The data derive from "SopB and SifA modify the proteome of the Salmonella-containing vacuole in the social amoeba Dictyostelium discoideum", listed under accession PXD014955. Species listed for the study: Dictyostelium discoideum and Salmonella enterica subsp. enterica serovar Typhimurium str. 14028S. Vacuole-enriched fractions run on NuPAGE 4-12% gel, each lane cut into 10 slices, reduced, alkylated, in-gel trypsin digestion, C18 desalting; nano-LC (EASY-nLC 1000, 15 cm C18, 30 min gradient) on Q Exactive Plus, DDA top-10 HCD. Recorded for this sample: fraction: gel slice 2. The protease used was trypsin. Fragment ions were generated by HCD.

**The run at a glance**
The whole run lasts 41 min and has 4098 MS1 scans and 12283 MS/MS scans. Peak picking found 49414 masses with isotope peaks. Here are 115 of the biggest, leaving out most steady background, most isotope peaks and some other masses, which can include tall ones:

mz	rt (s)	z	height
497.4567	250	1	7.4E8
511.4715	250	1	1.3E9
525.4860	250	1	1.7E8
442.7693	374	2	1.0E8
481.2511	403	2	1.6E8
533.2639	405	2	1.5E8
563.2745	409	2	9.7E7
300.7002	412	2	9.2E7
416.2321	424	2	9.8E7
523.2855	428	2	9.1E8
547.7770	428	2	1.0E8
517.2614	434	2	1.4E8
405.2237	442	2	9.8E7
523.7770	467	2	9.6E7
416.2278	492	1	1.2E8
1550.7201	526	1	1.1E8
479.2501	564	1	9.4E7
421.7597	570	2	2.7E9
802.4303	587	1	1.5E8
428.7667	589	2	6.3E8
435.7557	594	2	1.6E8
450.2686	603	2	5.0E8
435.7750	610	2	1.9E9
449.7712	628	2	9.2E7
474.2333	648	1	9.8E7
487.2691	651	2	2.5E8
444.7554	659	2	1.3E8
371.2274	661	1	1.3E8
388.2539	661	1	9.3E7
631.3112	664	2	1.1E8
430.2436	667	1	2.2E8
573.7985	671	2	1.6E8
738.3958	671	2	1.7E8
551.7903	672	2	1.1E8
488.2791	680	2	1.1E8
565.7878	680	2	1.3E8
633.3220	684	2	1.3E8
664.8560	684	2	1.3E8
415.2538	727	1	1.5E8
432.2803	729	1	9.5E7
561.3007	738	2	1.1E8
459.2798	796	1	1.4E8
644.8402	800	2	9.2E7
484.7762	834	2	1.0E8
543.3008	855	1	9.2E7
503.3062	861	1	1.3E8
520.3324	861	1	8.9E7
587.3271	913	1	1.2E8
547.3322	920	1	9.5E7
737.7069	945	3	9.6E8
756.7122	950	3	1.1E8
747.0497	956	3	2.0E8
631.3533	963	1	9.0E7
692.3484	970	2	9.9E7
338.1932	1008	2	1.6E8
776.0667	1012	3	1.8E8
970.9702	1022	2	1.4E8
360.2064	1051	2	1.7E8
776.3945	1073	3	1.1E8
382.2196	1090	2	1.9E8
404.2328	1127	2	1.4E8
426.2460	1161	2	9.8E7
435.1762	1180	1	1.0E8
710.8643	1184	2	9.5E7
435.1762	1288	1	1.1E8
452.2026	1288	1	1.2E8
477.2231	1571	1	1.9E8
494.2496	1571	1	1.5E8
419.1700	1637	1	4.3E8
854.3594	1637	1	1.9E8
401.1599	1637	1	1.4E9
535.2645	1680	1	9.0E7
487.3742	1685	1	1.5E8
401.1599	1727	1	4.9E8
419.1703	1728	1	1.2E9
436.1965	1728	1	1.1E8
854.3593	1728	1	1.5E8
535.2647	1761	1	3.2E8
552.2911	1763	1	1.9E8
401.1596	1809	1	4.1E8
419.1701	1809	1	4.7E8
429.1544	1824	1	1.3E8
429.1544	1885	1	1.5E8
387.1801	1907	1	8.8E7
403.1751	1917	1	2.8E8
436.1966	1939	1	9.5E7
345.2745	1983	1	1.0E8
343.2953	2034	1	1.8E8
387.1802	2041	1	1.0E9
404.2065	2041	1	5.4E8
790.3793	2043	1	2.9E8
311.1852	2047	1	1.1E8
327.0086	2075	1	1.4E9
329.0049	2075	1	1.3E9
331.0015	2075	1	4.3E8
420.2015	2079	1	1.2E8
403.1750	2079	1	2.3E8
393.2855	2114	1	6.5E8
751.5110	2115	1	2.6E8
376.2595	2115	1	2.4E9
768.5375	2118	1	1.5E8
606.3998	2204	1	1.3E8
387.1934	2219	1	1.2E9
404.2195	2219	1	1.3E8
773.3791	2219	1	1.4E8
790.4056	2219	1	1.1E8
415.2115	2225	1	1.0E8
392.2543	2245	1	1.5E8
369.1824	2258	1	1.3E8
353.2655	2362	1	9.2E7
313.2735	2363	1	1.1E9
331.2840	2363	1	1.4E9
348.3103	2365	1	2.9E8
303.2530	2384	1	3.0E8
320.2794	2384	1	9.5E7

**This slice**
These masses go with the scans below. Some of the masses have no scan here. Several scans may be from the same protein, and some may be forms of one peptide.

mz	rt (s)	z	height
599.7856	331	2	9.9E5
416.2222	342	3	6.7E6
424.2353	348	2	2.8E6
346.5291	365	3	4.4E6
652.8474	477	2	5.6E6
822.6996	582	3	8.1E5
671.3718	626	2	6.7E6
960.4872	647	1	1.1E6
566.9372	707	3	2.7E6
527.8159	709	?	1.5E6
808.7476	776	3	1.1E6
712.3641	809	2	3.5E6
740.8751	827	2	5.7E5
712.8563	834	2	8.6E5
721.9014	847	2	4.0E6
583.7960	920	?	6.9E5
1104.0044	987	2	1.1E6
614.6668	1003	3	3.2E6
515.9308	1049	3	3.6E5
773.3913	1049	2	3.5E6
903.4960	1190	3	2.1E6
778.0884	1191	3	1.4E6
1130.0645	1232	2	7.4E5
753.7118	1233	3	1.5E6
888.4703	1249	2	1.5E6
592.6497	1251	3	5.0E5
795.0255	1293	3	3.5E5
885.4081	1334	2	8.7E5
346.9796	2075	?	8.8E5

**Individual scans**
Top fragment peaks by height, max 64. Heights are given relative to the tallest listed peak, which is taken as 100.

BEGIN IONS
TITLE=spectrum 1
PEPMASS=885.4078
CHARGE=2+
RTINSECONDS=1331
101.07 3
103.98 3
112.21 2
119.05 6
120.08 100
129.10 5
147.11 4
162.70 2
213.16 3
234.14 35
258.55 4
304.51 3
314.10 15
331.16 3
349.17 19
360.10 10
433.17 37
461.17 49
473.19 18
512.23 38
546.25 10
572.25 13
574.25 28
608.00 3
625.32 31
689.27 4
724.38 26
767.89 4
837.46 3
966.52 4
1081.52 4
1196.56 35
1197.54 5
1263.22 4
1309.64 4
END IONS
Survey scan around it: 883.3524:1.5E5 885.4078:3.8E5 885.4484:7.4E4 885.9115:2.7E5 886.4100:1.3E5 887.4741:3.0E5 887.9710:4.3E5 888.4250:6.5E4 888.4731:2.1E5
Candidate: (pyro)-QSDFIDDEIVIYDSK
Probability correct: 99%
Alternative assignments: none found
From: Poly [ADP-ribose] polymerase (DDB_G0286613, Q54LJ4)
Fragment assignments:
mz,ion
147.11,y1
234.14,y2
349.17,y3
512.23,y4
625.32,y5
724.38,y6
837.46,y7
966.52,y8
1196.56,y10
1309.64,y11
314.10,b3
461.17,b4
574.25,b5
689.27,b6
129.10,y1-H2O
331.16,y3-H2O
433.17,a4
546.25,a5
213.16,int IV
360.10,int DDE
473.19,int IDDE
101.07,imm Q
120.08,imm F

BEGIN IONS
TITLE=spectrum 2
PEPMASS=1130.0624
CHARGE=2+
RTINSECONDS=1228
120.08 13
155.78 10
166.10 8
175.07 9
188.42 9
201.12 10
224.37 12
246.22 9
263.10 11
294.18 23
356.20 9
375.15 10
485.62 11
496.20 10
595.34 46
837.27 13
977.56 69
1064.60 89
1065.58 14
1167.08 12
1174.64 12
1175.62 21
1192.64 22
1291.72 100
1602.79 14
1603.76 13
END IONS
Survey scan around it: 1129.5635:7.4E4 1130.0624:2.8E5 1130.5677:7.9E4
Candidate: FDSSDTNSIVQSPATITSIFK as its M+1 isotope
Probability correct: 90%
Alternative assignments: none found
From: Poly [ADP-ribose] polymerase (DDB_G0286613, Q54LJ4)
Fragment assignments:
mz,ion
294.18,y2
595.34,y5
977.56,y9
1064.60,y10
1192.64,y11
1291.72,y12
263.10,b2
1174.64,y11-H2O
1175.62,y11-NH3
837.27,b8-NH3
201.12,int SI
120.08,imm F

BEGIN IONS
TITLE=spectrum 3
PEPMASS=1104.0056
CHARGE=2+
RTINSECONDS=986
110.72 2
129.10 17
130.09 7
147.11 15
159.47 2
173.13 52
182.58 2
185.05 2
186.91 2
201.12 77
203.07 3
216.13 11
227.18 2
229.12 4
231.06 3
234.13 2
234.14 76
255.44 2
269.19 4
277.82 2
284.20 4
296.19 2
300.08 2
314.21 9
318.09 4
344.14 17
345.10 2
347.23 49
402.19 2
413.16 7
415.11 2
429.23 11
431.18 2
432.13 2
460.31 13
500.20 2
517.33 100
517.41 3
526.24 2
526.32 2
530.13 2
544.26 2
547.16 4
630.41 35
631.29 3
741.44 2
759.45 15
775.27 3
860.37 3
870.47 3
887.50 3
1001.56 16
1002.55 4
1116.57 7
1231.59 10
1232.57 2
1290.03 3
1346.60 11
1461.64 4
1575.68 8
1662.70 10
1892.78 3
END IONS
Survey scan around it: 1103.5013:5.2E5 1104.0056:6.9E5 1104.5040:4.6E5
Candidate: SLIDDSNDDDDNQEIGLISK as its M+1 isotope
Probability correct: 99%
Alternative assignments: none found
From: Poly [ADP-ribose] polymerase (DDB_G0286613, Q54LJ4)
Fragment assignments:
mz,ion
147.11,y1
234.14,y2
347.23,y3
460.31,y4
517.33,y5
630.41,y6
759.45,y7
887.50,y8
1001.56,y9
1116.57,y10
1892.78,y17
201.12,b2
314.21,b3
429.23,b4
544.26,b5
631.29,b6
860.37,b8
129.10,y1-H2O
130.09,y1-NH3
216.13,y2-H2O
296.19,b3-H2O
526.24,b5-H2O
173.13,a2
185.05,int DS-H2O
203.07,int DS
227.18,int LI
229.12,int ID
231.06,int DD
284.20,int IGL
300.08,int DDS-H2O
318.09,int DDS
344.14,int IDD
345.10,int NDD
431.18,int IDDS
432.13,int DDSN

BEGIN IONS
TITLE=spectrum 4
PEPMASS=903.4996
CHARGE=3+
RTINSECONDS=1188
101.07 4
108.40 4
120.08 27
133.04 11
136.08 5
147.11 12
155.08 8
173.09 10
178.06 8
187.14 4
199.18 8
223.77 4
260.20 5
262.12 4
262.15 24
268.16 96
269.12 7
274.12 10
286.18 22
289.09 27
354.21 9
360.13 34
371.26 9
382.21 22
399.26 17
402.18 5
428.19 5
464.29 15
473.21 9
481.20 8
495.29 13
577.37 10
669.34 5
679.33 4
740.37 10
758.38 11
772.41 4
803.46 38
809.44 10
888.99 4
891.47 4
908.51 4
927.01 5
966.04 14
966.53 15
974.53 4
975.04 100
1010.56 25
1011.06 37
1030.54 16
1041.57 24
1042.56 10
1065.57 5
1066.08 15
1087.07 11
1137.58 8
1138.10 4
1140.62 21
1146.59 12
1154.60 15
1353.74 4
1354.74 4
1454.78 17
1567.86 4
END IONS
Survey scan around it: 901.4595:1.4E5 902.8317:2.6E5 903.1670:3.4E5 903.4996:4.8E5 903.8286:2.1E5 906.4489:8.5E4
Candidate: ATLIC(cam)QAPGGGLITNVVHTPEIGFIK as its M+2 isotope
Probability correct: 90%
Alternative assignments: none found
From: Poly [ADP-ribose] polymerase (DDB_G0286613, Q54LJ4)
Fragment assignments:
mz,ion
147.11,y1
260.20,y2
464.29,y4
577.37,y5
803.46,y7
1041.57,y9
1140.62,y10
1454.78,y13
1567.86,y14
975.04,y19++
1010.56,y20++
1154.60,y22++
173.09,b2
286.18,b3
399.26,b4
758.38,b7
966.04,y19-H2O++
966.53,y19-NH3++
1066.08,y21-NH3++
155.08,b2-H2O
268.16,b3-H2O
669.34,b6-H2O
740.37,b7-H2O
371.26,a4
1353.74,precursor++
269.12,int PGGG
274.12,int IC(cam)
289.09,int C(cam)Q
360.13,int C(cam)QA
382.21,int PGGGL
402.18,int IC(cam)Q
473.21,int IC(cam)QA
495.29,int PGGGLI
101.07,imm Q
120.08,imm F
133.04,imm C(cam)

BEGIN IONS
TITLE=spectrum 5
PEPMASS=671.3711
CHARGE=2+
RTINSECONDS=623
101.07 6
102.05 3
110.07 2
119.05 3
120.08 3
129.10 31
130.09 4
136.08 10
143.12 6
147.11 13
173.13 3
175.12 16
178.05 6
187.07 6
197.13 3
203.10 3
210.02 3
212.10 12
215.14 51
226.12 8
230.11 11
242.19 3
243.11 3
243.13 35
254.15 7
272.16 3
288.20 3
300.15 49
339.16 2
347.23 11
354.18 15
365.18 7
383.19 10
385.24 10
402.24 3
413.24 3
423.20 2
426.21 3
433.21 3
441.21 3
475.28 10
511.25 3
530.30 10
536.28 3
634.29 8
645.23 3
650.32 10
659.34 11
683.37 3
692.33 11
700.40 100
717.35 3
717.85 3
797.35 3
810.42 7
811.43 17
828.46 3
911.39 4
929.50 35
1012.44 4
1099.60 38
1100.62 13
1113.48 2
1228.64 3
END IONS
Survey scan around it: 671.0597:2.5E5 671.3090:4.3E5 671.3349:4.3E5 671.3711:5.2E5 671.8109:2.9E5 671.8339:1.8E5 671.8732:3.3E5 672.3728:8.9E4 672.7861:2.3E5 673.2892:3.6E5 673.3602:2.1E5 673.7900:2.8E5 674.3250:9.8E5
Candidate: IEGLTQPQQSIK
Probability correct: 99%
Alternative assignments: none found
From: Poly [ADP-ribose] polymerase (DDB_G0286613, Q54LJ4)
Fragment assignments:
mz,ion
147.11,y1
347.23,y3
475.28,y4
700.40,y6
828.46,y7
929.50,y8
1099.60,y10
1228.64,y11
243.13,b2
300.15,b3
129.10,y1-H2O
130.09,y1-NH3
242.19,y2-H2O
683.37,y6-NH3
811.43,y7-NH3
215.14,a2
272.16,a3
187.07,int EG
212.10,int TQ-H2O
226.12,int QP
230.11,int TQ
354.18,int QPQ
441.21,int PQQS
101.07,imm Q
102.05,imm E

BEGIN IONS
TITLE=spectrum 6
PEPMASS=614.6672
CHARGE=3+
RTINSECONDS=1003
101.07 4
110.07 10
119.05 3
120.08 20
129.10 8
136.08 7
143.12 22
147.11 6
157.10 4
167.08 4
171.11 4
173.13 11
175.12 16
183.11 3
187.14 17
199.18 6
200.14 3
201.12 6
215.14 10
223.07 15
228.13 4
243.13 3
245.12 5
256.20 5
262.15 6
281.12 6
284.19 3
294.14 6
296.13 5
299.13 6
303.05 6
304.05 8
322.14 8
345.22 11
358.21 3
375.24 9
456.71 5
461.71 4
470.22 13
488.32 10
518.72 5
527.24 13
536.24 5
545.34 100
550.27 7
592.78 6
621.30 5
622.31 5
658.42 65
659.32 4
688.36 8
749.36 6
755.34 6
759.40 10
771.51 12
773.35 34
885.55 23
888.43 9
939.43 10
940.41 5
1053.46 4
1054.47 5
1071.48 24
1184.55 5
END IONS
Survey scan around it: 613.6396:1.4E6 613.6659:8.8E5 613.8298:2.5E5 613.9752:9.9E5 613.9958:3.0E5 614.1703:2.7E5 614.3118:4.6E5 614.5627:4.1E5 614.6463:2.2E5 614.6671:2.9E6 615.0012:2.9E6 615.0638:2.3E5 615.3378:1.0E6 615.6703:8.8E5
Candidate: TLYHGSNPSNILGILSR
Probability correct: 99%
Alternative assignments: none found
From: Poly [ADP-ribose] polymerase (DDB_G0286613, Q54LJ4)
Fragment assignments:
mz,ion
175.12,y1
262.15,y2
375.24,y3
488.32,y4
545.34,y5
658.42,y6
771.51,y7
885.55,y8
215.14,b2
659.32,b6
773.35,b7
1071.48,b10
536.24,b10++
1184.55,b11
592.78,b11++
245.12,y2-NH3
358.21,y3-NH3
755.34,b7-H2O
939.43,b9-H2O
940.41,b9-NH3
470.22,b9-H2O++
1053.46,b10-H2O
1054.47,b10-NH3
527.24,b10-H2O++
187.14,a2
143.12,int LG-CO
171.11,int LG
173.13,int LS-CO
183.11,int LS-H2O
200.14,int NI-CO
201.12,int LS
228.13,int NI
281.12,int SNP-H2O
284.19,int ILG
299.13,int SNP
110.07,imm H
136.08,imm Y

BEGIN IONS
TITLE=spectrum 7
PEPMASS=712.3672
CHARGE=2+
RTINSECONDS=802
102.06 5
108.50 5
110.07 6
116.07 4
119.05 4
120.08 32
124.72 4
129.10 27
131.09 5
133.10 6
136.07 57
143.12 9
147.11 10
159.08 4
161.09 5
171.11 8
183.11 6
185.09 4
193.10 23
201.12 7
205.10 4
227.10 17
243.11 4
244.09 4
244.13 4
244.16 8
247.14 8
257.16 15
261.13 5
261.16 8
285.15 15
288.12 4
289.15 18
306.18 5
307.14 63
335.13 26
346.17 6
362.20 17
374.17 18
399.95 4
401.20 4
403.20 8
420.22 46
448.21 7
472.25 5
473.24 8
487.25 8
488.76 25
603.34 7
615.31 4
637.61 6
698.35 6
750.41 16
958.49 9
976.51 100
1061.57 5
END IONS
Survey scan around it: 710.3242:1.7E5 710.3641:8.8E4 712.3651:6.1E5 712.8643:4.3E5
Candidate: LGGGYPEFIQTNK
Probability correct: 95%
Alternative assignments: none found
From: Poly [ADP-ribose] polymerase (DDB_G0286613, Q54LJ4)
Fragment assignments:
mz,ion
147.11,y1
261.16,y2
362.20,y3
603.34,y5
750.41,y6
976.51,y8
488.76,y8++
171.11,b2
285.15,b4
448.21,b5
129.10,y1-H2O
244.13,y2-NH3
472.25,y4-H2O
473.24,y4-NH3
958.49,y8-H2O
143.12,a2
257.16,a4
420.22,a5
227.10,int PE
335.13,int GGGY
374.17,int PEF
487.25,int PEFI
102.06,imm E
120.08,imm F
136.07,imm Y

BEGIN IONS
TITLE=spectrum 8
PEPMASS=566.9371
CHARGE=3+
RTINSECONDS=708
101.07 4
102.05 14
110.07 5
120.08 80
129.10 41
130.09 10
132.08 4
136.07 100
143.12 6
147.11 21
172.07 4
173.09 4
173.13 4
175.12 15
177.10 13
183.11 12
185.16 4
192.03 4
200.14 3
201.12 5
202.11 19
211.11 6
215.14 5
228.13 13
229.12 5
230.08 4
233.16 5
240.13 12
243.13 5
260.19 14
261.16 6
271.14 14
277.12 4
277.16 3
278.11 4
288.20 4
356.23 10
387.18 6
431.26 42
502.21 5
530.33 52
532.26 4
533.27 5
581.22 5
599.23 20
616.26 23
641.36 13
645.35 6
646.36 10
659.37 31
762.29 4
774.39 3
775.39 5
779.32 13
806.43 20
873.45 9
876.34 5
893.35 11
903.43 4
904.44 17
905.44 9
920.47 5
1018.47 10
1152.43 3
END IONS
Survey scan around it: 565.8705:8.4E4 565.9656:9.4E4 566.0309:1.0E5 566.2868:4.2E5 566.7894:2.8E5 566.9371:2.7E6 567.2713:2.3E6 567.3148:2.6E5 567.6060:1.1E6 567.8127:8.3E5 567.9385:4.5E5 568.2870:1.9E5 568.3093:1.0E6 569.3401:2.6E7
Candidate: KEEDNYNFEVGNLK
Probability correct: 99%
Alternative assignments: none found
From: Poly [ADP-ribose] polymerase (DDB_G0286613, Q54LJ4)
Fragment assignments:
mz,ion
147.11,y1
260.19,y2
431.26,y4
530.33,y5
659.37,y6
806.43,y7
920.47,y8
387.18,b3
502.21,b4
616.26,b5
779.32,b6
893.35,b7
129.10,y1-H2O
130.09,y1-NH3
356.23,y3-H2O
641.36,y6-H2O
903.43,y8-NH3
533.27,y9-H2O++
240.13,b2-H2O
599.23,b5-NH3
762.29,b6-NH3
876.34,b7-NH3
1152.43,b9-NH3
172.07,int GN
200.14,int NL-CO
201.12,int EV-CO
211.11,int EV-H2O
228.13,int NL
229.12,int EV
230.08,int DN
271.14,int VGN
277.12,int FE
278.11,int NY
102.05,imm E
120.08,imm F
136.07,imm Y

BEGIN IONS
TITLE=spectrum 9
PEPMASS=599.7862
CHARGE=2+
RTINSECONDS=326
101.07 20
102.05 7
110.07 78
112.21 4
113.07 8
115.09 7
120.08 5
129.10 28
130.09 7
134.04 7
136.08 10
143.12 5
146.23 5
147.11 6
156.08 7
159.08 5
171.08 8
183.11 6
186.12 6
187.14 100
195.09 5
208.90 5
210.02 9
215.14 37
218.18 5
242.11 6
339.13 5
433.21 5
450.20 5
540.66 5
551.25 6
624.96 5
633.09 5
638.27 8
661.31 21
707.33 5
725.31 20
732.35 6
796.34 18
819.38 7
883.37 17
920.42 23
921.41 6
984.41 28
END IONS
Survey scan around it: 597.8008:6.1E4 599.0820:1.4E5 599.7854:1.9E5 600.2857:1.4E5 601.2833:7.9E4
Candidate: TLTSASSGEM(ox)AK
Probability correct: 99%
Alternative assignments: none found
From: Poly [ADP-ribose] polymerase (DDB_G0286613, Q54LJ4)
Fragment assignments:
mz,ion
147.11,y1
551.25,y5
638.27,y6
725.31,y7
796.34,y8
883.37,y9
984.41,y10
215.14,b2
129.10,y1-H2O
130.09,y1-NH3
661.31,y7-CH4SO
732.35,y8-CH4SO
819.38,y9-CH4SO
187.14,a2
102.05,imm E

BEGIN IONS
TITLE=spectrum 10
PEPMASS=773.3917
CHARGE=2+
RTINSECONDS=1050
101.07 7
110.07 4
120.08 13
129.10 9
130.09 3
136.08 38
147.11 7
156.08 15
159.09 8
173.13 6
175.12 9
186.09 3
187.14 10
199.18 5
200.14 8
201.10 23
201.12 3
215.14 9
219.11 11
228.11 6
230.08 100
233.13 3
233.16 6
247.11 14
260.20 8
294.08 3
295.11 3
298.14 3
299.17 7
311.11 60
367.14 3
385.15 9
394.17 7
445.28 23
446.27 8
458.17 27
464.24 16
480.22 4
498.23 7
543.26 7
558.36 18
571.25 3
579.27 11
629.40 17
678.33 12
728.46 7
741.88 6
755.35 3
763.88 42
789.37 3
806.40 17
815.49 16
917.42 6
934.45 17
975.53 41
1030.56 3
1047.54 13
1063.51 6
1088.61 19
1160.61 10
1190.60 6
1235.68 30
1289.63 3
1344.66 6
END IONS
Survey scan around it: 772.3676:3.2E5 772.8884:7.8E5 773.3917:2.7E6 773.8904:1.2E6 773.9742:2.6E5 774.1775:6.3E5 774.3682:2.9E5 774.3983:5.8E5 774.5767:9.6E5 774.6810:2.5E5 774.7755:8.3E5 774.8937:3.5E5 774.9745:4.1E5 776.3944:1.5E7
Candidate: YM(ox)FIC(cam)SVALGQIK
Probability correct: 99%
Alternative assignments: none found
From: Poly [ADP-ribose] polymerase (DDB_G0286613, Q54LJ4)
Fragment assignments:
mz,ion
147.11,y1
260.20,y2
445.28,y4
558.36,y5
629.40,y6
728.46,y7
815.49,y8
975.53,y9
1088.61,y10
1235.68,y11
311.11,b2
458.17,b3
571.25,b4
129.10,y1-H2O
130.09,y1-NH3
247.11,b2-CH4SO
394.17,b3-CH4SO
543.26,a4
299.17,int LGQ
101.07,imm Q
120.08,imm F
136.08,imm Y

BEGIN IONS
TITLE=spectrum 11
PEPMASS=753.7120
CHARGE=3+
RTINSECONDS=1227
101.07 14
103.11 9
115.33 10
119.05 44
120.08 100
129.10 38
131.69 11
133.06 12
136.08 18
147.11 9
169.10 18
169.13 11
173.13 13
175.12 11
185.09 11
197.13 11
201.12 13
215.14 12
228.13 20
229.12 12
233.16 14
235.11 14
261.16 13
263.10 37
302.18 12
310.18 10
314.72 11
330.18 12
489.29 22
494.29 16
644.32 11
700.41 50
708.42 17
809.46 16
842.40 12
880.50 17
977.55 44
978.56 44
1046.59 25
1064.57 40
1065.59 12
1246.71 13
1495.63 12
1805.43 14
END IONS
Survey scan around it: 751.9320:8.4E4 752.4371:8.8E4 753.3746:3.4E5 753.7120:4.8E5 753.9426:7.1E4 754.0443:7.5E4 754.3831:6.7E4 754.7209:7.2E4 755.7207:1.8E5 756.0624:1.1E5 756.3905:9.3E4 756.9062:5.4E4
Candidate: FDSSDTNSIVQSPATITSIFK as its M+1 isotope
Probability correct: 90%
Alternative assignments: none found
From: Poly [ADP-ribose] polymerase (DDB_G0286613, Q54LJ4)
Fragment assignments:
mz,ion
147.11,y1
494.29,y4
708.42,y6
809.46,y7
880.50,y8
977.55,y9
489.29,y9++
1064.57,y10
263.10,b2
129.10,y1-H2O
1046.59,y10-H2O
235.11,a2
101.07,imm Q
120.08,imm F
978.56,y9 iso1

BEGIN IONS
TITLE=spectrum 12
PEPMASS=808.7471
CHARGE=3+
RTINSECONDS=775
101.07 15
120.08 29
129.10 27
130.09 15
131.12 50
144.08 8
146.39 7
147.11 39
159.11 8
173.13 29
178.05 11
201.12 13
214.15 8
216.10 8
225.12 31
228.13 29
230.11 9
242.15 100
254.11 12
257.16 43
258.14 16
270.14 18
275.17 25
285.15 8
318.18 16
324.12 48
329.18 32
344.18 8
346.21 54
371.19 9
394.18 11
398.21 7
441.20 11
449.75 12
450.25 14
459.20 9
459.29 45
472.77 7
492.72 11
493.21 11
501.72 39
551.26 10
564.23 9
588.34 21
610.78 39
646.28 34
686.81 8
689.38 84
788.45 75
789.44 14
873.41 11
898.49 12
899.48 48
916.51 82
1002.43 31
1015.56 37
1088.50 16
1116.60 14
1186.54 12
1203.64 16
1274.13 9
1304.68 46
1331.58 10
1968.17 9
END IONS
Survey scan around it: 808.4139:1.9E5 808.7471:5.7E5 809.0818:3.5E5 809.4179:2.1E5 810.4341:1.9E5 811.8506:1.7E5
Candidate: LQSSSSNTQSVTSTVQVTELAQK as its M+1 isotope
Probability correct: 99%
Alternative assignments: none found
From: Poly [ADP-ribose] polymerase (DDB_G0286613, Q54LJ4)
Fragment assignments:
mz,ion
147.11,y1
275.17,y2
346.21,y3
459.29,y4
588.34,y5
689.38,y6
788.45,y7
916.51,y8
1015.56,y9
1116.60,y10
1203.64,y11
1304.68,y12
242.15,b2
329.18,b3
129.10,y1-H2O
130.09,y1-NH3
257.16,y2-H2O
258.14,y2-NH3
898.49,y8-H2O
899.48,y8-NH3
449.75,y8-H2O++
450.25,y8-NH3++
225.12,b2-NH3
398.21,b4-H2O
1002.43,b10-H2O
214.15,a2
173.13,int VT-CO
201.12,int VT
216.10,int QS
228.13,int VQ
230.11,int TQ
101.07,imm Q

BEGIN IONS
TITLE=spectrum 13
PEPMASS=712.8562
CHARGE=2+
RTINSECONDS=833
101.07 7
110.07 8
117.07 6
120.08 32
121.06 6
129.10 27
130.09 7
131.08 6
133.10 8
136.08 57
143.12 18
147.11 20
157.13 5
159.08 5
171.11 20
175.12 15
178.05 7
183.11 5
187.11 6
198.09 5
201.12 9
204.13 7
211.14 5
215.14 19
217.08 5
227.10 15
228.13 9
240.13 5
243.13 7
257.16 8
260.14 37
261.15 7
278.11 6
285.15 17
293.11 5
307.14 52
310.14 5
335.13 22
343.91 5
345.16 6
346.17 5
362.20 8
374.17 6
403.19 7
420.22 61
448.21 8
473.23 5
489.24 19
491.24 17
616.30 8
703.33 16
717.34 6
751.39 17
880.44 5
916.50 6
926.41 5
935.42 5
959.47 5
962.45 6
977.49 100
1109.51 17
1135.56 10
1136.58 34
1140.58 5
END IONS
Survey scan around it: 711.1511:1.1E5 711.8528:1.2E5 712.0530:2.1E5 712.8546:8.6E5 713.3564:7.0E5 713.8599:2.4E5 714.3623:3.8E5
Relative to scan 7, this peptide measures about 0.98 Da heavier. Shared peaks include that scan's b2, b4, b5, y1, y2 and y3. Shifted by that mass, divided by the ion's charge: that scan's y6 to 751.39, y8 to 977.49, y8++ to 489.24.
Candidate: LGGGYPEFIQ(deam)TNK
Probability correct: 98%
Alternative assignments: none found
From: Poly [ADP-ribose] polymerase (DDB_G0286613, Q54LJ4)
Fragment assignments:
mz,ion
147.11,y1
261.15,y2
362.20,y3
491.24,y4
751.39,y6
880.44,y7
977.49,y8
489.24,y8++
171.11,b2
228.13,b3
285.15,b4
448.21,b5
129.10,y1-H2O
130.09,y1-NH3
473.23,y4-H2O
959.47,y8-H2O
143.12,a2
257.16,a4
420.22,a5
215.14,int IQ(deam)-CO
227.10,int PE
243.13,int IQ(deam)
278.11,int GGY
335.13,int GGGY
374.17,int PEF
616.30,int PEFIQ(deam)
717.34,int PEFIQ(deam)T
120.08,imm F
136.08,imm Y

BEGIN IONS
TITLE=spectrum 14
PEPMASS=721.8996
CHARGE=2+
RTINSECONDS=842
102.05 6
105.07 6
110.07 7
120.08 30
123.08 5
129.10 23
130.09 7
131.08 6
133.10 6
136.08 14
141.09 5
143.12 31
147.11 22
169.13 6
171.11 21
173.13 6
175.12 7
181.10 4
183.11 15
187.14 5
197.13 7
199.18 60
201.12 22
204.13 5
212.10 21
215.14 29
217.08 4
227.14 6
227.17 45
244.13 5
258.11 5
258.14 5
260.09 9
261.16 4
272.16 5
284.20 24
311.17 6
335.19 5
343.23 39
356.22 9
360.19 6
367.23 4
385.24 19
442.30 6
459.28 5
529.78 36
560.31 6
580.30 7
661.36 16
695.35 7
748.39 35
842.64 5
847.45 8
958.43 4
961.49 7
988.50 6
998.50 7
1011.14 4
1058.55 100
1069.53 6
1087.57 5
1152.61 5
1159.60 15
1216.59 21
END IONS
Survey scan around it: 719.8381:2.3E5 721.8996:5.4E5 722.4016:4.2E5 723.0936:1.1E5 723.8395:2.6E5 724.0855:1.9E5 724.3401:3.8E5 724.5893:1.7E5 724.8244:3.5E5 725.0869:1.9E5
Candidate: GLLTPNVSTSIGAGR
Probability correct: 99%
Alternative assignments: none found
From: Poly [ADP-ribose] polymerase (DDB_G0286613, Q54LJ4)
Fragment assignments:
mz,ion
175.12,y1
360.19,y4
560.31,y6
661.36,y7
748.39,y8
847.45,y9
961.49,y10
1058.55,y11
529.78,y11++
1159.60,y12
580.30,y12++
171.11,b2
284.20,b3
385.24,b4
367.23,b4-H2O
143.12,a2
258.14,int SIG
311.17,int PNV

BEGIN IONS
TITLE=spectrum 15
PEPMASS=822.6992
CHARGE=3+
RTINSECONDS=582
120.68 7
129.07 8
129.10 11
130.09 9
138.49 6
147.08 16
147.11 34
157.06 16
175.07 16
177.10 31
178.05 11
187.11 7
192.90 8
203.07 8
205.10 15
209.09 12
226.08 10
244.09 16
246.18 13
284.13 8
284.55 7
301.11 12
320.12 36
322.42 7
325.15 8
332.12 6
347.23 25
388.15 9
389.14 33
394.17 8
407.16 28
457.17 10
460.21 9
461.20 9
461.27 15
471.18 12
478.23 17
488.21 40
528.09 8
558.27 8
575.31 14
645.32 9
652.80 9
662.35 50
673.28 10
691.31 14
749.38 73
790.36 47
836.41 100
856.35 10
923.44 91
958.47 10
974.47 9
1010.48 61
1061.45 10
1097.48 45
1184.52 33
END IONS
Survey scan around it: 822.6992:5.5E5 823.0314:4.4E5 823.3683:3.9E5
Candidate: GFDSVQGVGSSSSSSSSSSSSNNTVK
Probability correct: 99%
Alternative assignments: none found
From: Poly [ADP-ribose] polymerase (DDB_G0286613, Q54LJ4)
Fragment assignments:
mz,ion
147.11,y1
246.18,y2
347.23,y3
461.27,y4
575.31,y5
662.35,y6
749.38,y7
836.41,y8
923.44,y9
1010.48,y10
205.10,b2
320.12,b3
407.16,b4
691.31,b7
790.36,b8
129.10,y1-H2O
130.09,y1-NH3
645.32,y6-NH3
389.14,b4-H2O
488.21,b5-H2O
177.10,a2
147.08,int SS-CO
157.06,int SS-H2O
175.07,int SS
187.11,int SV
203.07,int DS

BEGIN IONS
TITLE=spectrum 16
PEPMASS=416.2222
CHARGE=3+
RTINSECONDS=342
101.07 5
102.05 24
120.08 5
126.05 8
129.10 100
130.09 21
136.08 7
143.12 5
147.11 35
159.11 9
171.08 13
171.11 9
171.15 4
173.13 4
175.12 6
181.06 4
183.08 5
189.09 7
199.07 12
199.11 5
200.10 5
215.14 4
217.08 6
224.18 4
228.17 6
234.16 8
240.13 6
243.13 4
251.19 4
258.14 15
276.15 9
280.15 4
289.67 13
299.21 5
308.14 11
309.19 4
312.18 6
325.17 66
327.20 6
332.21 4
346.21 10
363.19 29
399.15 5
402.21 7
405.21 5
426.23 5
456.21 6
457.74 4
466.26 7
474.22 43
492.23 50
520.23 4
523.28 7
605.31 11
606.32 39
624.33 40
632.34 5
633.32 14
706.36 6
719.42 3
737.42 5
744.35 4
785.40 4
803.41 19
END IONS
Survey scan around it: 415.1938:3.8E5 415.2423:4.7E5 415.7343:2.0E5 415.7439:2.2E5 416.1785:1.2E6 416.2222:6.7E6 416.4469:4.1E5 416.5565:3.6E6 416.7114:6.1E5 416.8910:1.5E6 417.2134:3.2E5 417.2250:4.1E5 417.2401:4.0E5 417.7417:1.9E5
Candidate: ESVKPTIESEK
Probability correct: 99%
Alternative assignments: none found
From: Poly [ADP-ribose] polymerase (DDB_G0286613, Q54LJ4)
Fragment assignments:
mz,ion
147.11,y1
276.15,y2
363.19,y3
492.23,y4
605.31,y5
706.36,y6
803.41,y7
402.21,y7++
466.26,y8++
217.08,b2
129.10,y1-H2O
130.09,y1-NH3
258.14,y2-H2O
474.22,y4-H2O
785.40,y7-H2O
457.74,y8-NH3++
199.07,b2-H2O
426.23,b4-H2O
523.28,b5-H2O
624.33,b6-H2O
737.42,b7-H2O
102.05,a1
189.09,a2
171.11,int PT-CO
199.11,int PT
215.14,int TI
228.17,int VK
243.13,int IE
309.19,int KPT-H2O
327.20,int KPT

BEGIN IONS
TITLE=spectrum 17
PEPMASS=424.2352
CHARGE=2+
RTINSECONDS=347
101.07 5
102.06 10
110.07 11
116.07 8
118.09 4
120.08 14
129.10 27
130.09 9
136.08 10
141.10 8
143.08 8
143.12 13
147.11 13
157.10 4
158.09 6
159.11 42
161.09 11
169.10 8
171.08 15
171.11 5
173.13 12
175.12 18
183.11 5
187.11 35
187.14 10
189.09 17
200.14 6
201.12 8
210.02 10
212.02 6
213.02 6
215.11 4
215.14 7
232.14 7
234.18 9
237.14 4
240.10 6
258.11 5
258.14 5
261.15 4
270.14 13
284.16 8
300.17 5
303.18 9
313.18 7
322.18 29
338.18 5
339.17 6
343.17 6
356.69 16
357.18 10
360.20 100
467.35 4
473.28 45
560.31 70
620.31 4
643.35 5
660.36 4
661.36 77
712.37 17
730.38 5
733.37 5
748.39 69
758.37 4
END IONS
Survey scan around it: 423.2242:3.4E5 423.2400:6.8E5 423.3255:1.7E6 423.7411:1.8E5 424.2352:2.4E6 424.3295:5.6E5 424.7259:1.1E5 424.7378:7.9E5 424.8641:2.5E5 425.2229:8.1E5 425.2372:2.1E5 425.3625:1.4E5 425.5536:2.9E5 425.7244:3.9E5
Compared with scan 14, this peptide measures about 595.33 Da lighter. The peaks in common include scan 14's y1, y4, y6, y7 and y8.
Candidate: VSTSIGAGR
Probability correct: 99%
Alternative assignments: none found
From: Poly [ADP-ribose] polymerase (DDB_G0286613, Q54LJ4)
Fragment assignments:
mz,ion
175.12,y1
232.14,y2
303.18,y3
360.20,y4
473.28,y5
237.14,y5++
560.31,y6
661.36,y7
748.39,y8
187.11,b2
158.09,y1-NH3
215.11,y2-NH3
343.17,y4-NH3
643.35,y7-H2O
322.18,y7-H2O++
730.38,y8-H2O
169.10,b2-H2O
270.14,b3-H2O
357.18,b4-H2O
159.11,a2
143.12,int IG-CO
161.09,int ST-CO
171.08,int ST-H2O
171.11,int IG
173.13,int SI-CO
183.11,int SI-H2O
189.09,int ST
201.12,int SI
258.14,int SIG

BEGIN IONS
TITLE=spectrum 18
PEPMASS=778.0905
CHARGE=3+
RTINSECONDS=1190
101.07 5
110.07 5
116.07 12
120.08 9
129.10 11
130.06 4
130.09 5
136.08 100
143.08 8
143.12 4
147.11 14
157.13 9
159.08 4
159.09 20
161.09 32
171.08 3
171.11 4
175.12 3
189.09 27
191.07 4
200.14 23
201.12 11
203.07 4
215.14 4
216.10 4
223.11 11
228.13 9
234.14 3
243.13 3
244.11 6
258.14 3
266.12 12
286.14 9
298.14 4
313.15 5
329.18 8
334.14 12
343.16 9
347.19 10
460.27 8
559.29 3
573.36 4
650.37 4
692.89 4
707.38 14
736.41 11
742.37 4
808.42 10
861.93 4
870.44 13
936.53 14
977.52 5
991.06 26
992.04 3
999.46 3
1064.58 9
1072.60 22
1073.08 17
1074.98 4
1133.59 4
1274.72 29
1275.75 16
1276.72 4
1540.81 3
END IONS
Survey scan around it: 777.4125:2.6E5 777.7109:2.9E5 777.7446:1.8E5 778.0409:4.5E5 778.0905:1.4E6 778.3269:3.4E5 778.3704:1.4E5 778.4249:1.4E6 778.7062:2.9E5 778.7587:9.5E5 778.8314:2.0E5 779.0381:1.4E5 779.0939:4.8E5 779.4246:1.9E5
Candidate: TSYGGTLLHQPLQSLYLLAEK
Probability correct: 99%
Alternative assignments: none found
From: Poly [ADP-ribose] polymerase (DDB_G0286613, Q54LJ4)
Fragment assignments:
mz,ion
147.11,y1
347.19,y3
460.27,y4
573.36,y5
736.41,y6
936.53,y8
1064.58,y9
1274.72,y11
991.06,y18++
1072.60,y19++
189.09,b2
742.37,b14++
129.10,y1-H2O
130.09,y1-NH3
258.14,y2-H2O
130.06,y2-NH3++
329.18,y3-H2O
692.89,y12-H2O++
171.08,b2-H2O
334.14,b3-H2O
161.09,a2
159.08,int GT
201.12,int SL
215.14,int TL
216.10,int QS
266.12,int HQ
101.07,imm Q
110.07,imm H
136.08,imm Y

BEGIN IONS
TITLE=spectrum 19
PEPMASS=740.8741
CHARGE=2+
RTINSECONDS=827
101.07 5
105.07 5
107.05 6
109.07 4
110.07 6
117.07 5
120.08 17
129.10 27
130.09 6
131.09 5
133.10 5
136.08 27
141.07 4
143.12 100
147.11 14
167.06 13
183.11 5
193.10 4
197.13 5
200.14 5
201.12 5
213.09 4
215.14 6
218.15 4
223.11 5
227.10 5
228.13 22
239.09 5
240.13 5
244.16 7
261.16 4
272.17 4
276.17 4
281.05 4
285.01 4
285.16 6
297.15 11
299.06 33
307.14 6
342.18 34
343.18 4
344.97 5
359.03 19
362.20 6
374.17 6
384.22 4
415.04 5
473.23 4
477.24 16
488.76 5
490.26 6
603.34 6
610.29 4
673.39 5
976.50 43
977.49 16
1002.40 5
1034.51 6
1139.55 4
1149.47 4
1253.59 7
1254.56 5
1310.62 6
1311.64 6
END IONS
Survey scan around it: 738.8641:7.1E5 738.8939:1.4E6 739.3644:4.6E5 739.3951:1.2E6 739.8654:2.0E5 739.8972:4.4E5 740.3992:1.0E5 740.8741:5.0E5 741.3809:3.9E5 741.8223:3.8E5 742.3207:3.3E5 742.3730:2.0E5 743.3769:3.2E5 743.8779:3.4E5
Relative to scan 7, this peptide measures about 57.01 Da heavier. Shared peaks include scan 7's y1, y2, y3, y5, y8 and y8++. Moved by the same mass: that scan's b4 to 342.18.
Candidate: (cam)-LGGGYPEFIQTNK
Probability correct: 85%
Alternative assignments: something unlisted, probability 15%
From: Poly [ADP-ribose] polymerase (DDB_G0286613, Q54LJ4)
Fragment assignments:
mz,ion
147.11,y1
261.16,y2
362.20,y3
490.26,y4
603.34,y5
976.50,y8
488.76,y8++
1310.62,y12
228.13,b2
285.16,b3
342.18,b4
129.10,y1-H2O
130.09,y1-NH3
473.23,y4-NH3
143.12,a1
200.14,a2
227.10,int PE
374.17,int PEF
101.07,imm Q
120.08,imm F
136.08,imm Y
1311.64,y12 iso1

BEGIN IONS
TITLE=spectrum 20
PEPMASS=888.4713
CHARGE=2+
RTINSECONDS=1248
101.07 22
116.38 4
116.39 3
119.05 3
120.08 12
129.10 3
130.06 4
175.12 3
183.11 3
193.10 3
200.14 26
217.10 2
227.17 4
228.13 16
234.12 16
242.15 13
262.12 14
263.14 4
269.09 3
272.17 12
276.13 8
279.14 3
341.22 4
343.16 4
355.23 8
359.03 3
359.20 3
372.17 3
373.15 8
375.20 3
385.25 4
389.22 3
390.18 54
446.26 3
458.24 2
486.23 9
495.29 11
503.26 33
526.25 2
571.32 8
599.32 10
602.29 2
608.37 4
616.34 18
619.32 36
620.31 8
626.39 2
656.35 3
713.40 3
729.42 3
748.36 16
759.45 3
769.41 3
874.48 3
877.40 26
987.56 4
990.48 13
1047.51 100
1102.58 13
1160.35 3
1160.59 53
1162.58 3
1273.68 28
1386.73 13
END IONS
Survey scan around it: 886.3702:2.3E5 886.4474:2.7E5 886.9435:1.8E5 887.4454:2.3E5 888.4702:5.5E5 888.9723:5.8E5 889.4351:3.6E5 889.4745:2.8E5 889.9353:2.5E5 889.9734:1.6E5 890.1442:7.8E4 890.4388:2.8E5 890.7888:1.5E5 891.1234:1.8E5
Candidate: NFQLLIGLEEPYSPR
Probability correct: 99%
Alternative assignments: none found
From: Poly [ADP-ribose] polymerase (DDB_G0286613, Q54LJ4)
Fragment assignments:
mz,ion
175.12,y1
272.17,y2
359.20,y3
619.32,y5
748.36,y6
877.40,y7
990.48,y8
1047.51,y9
1160.59,y10
1273.68,y11
262.12,b2
390.18,b3
503.26,b4
616.34,b5
729.42,b6
602.29,y5-NH3
372.17,b3-H2O
373.15,b3-NH3
486.23,b4-NH3
599.32,b5-NH3
234.12,a2
227.17,int LL
242.15,int QL
276.13,int FQ
355.23,int QLL
389.22,int FQL
101.07,imm Q
120.08,imm F

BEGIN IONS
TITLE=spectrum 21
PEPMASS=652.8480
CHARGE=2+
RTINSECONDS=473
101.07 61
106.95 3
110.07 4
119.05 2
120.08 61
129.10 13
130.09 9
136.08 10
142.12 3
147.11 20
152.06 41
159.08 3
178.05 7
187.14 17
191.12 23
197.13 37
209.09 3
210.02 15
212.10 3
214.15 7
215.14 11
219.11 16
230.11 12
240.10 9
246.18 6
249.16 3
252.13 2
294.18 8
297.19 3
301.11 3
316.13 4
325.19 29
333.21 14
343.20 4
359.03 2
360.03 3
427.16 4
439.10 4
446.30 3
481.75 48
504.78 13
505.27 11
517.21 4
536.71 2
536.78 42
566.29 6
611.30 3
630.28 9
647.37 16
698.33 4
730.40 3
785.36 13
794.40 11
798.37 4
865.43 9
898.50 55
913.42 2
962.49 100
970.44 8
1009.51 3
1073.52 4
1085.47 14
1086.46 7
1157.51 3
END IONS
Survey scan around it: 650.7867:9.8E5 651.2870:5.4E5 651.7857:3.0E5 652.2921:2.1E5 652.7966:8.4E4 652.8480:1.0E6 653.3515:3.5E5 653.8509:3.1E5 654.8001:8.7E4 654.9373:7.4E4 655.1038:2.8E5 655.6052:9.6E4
Candidate: LTQPAM(ox)SNISVK
Probability correct: 99%
Alternative assignments: none found
From: Poly [ADP-ribose] polymerase (DDB_G0286613, Q54LJ4)
Fragment assignments:
mz,ion
147.11,y1
246.18,y2
333.21,y3
446.30,y4
647.37,y6
794.40,y7
865.43,y8
962.49,y9
481.75,y9++
215.14,b2
343.20,b3
129.10,y1-H2O
130.09,y1-NH3
898.50,y9-CH4SO
1073.52,y10-NH3
536.78,y10-H2O++
197.13,b2-H2O
325.19,b3-H2O
187.14,a2
212.10,int TQ-H2O
230.11,int TQ
316.13,int PAM(ox)
517.21,int PAM(ox)SN
630.28,int PAM(ox)SNI
101.07,imm Q

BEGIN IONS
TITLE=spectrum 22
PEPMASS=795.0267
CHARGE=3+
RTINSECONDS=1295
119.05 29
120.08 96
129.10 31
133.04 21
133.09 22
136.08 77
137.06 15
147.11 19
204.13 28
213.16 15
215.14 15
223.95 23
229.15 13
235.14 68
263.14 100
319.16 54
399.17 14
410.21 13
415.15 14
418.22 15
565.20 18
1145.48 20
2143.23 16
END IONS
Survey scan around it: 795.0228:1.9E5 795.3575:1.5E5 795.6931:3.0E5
Candidate: YVFPLDEM(ox)GAVC(cam)GFEAYVN(deam)GK
Probability correct: 90%
Alternative assignments: none found
From: Poly [ADP-ribose] polymerase (DDB_G0286613, Q54LJ4)
Fragment assignments:
mz,ion
147.11,y1
204.13,y2
319.16,y3
418.22,y4
1145.48,y10
263.14,b2
410.21,b3
129.10,y1-H2O
235.14,a2
120.08,imm F
133.04,imm C(cam)
136.08,imm Y

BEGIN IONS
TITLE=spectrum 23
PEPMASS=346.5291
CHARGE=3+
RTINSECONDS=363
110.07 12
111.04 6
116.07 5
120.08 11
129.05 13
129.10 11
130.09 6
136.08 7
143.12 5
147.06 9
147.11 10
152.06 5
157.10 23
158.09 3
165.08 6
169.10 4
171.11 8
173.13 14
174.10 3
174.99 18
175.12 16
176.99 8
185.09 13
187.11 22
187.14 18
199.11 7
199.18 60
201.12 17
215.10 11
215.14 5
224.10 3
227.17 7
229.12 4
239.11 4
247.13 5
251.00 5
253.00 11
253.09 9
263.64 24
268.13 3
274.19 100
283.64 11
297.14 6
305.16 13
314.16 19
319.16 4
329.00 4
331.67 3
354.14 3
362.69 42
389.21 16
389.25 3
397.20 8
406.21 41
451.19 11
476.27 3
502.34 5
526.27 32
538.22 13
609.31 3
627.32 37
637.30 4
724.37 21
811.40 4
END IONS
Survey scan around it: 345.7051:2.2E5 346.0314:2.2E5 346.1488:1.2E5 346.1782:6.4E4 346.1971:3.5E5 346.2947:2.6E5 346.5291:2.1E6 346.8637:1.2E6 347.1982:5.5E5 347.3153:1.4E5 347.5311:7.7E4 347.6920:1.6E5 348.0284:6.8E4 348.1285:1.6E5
Candidate: LISPTHDVR
Probability correct: 99%
Alternative assignments: none found
From: Poly [ADP-ribose] polymerase (DDB_G0286613, Q54LJ4)
Fragment assignments:
mz,ion
175.12,y1
274.19,y2
389.21,y3
526.27,y4
263.64,y4++
627.32,y5
314.16,y5++
724.37,y6
362.69,y6++
811.40,y7
406.21,y7++
227.17,b2
158.09,y1-NH3
609.31,y5-H2O
305.16,y5-H2O++
397.20,y7-H2O++
199.18,a2
157.10,int SP-CO
171.11,int PT-CO
173.13,int IS-CO
185.09,int SP
187.11,int DV-CO
199.11,int PT
201.12,int IS
215.10,int DV
239.11,int TH
253.09,int HD
354.14,int THD
451.19,int PTHD
110.07,imm H

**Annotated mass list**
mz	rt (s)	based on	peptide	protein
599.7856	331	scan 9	TLTSASSGEM(ox)AK	Poly [ADP-ribose] polymerase (Q54LJ4)
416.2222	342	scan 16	ESVKPTIESEK	Poly [ADP-ribose] polymerase (Q54LJ4)
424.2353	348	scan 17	VSTSIGAGR	Poly [ADP-ribose] polymerase (Q54LJ4)
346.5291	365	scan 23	LISPTHDVR	Poly [ADP-ribose] polymerase (Q54LJ4)
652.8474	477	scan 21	LTQPAM(ox)SNISVK	Poly [ADP-ribose] polymerase (Q54LJ4)
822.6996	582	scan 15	GFDSVQGVGSSSSSSSSSSSSNNTVK	Poly [ADP-ribose] polymerase (Q54LJ4)
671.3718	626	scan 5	IEGLTQPQQSIK	Poly [ADP-ribose] polymerase (Q54LJ4)
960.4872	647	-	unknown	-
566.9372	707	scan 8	KEEDNYNFEVGNLK	Poly [ADP-ribose] polymerase (Q54LJ4)
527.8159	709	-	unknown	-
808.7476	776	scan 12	LQSSSSNTQSVTSTVQVTELAQK as its M+1 isotope	Poly [ADP-ribose] polymerase (Q54LJ4)
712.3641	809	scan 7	LGGGYPEFIQTNK	Poly [ADP-ribose] polymerase (Q54LJ4)
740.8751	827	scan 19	(cam)-LGGGYPEFIQTNK	Poly [ADP-ribose] polymerase (Q54LJ4)
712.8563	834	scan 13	LGGGYPEFIQ(deam)TNK	Poly [ADP-ribose] polymerase (Q54LJ4)
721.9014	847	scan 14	GLLTPNVSTSIGAGR	Poly [ADP-ribose] polymerase (Q54LJ4)
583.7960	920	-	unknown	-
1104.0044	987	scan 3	SLIDDSNDDDDNQEIGLISK as its M+1 isotope	Poly [ADP-ribose] polymerase (Q54LJ4)
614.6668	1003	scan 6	TLYHGSNPSNILGILSR	Poly [ADP-ribose] polymerase (Q54LJ4)
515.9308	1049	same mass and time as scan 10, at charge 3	YM(ox)FIC(cam)SVALGQIK	Poly [ADP-ribose] polymerase (Q54LJ4)
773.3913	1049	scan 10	YM(ox)FIC(cam)SVALGQIK	Poly [ADP-ribose] polymerase (Q54LJ4)
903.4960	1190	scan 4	ATLIC(cam)QAPGGGLITNVVHTPEIGFIK as its M+2 isotope	Poly [ADP-ribose] polymerase (Q54LJ4)
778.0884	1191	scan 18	TSYGGTLLHQPLQSLYLLAEK	Poly [ADP-ribose] polymerase (Q54LJ4)
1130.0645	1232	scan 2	FDSSDTNSIVQSPATITSIFK as its M+1 isotope	Poly [ADP-ribose] polymerase (Q54LJ4)
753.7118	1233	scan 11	FDSSDTNSIVQSPATITSIFK as its M+1 isotope	Poly [ADP-ribose] polymerase (Q54LJ4)
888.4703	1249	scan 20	NFQLLIGLEEPYSPR	Poly [ADP-ribose] polymerase (Q54LJ4)
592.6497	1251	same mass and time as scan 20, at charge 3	NFQLLIGLEEPYSPR	Poly [ADP-ribose] polymerase (Q54LJ4)
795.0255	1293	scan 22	YVFPLDEM(ox)GAVC(cam)GFEAYVN(deam)GK	Poly [ADP-ribose] polymerase (Q54LJ4)
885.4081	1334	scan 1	(pyro)-QSDFIDDEIVIYDSK	Poly [ADP-ribose] polymerase (Q54LJ4)
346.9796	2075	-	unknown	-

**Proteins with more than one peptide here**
- Scans 1, 2, 3, 4, 5, 6, 7, 8, 9, 10, 11, 12, 13, 14, 15, 16, 17, 18, 19, 20, 21, 22 and 23: 20 peptides of Poly [ADP-ribose] polymerase (DDB_G0286613, Q54LJ4). These scans cover residues 455-466, 497-508, 544-589, 622-634, 649-689, 728-738, 747-766, 810-830, 911-933, 952-960, 983-997, 1104-1124, 1180-1192, 1206-1238 and 1254-1279 of its 2563 residues.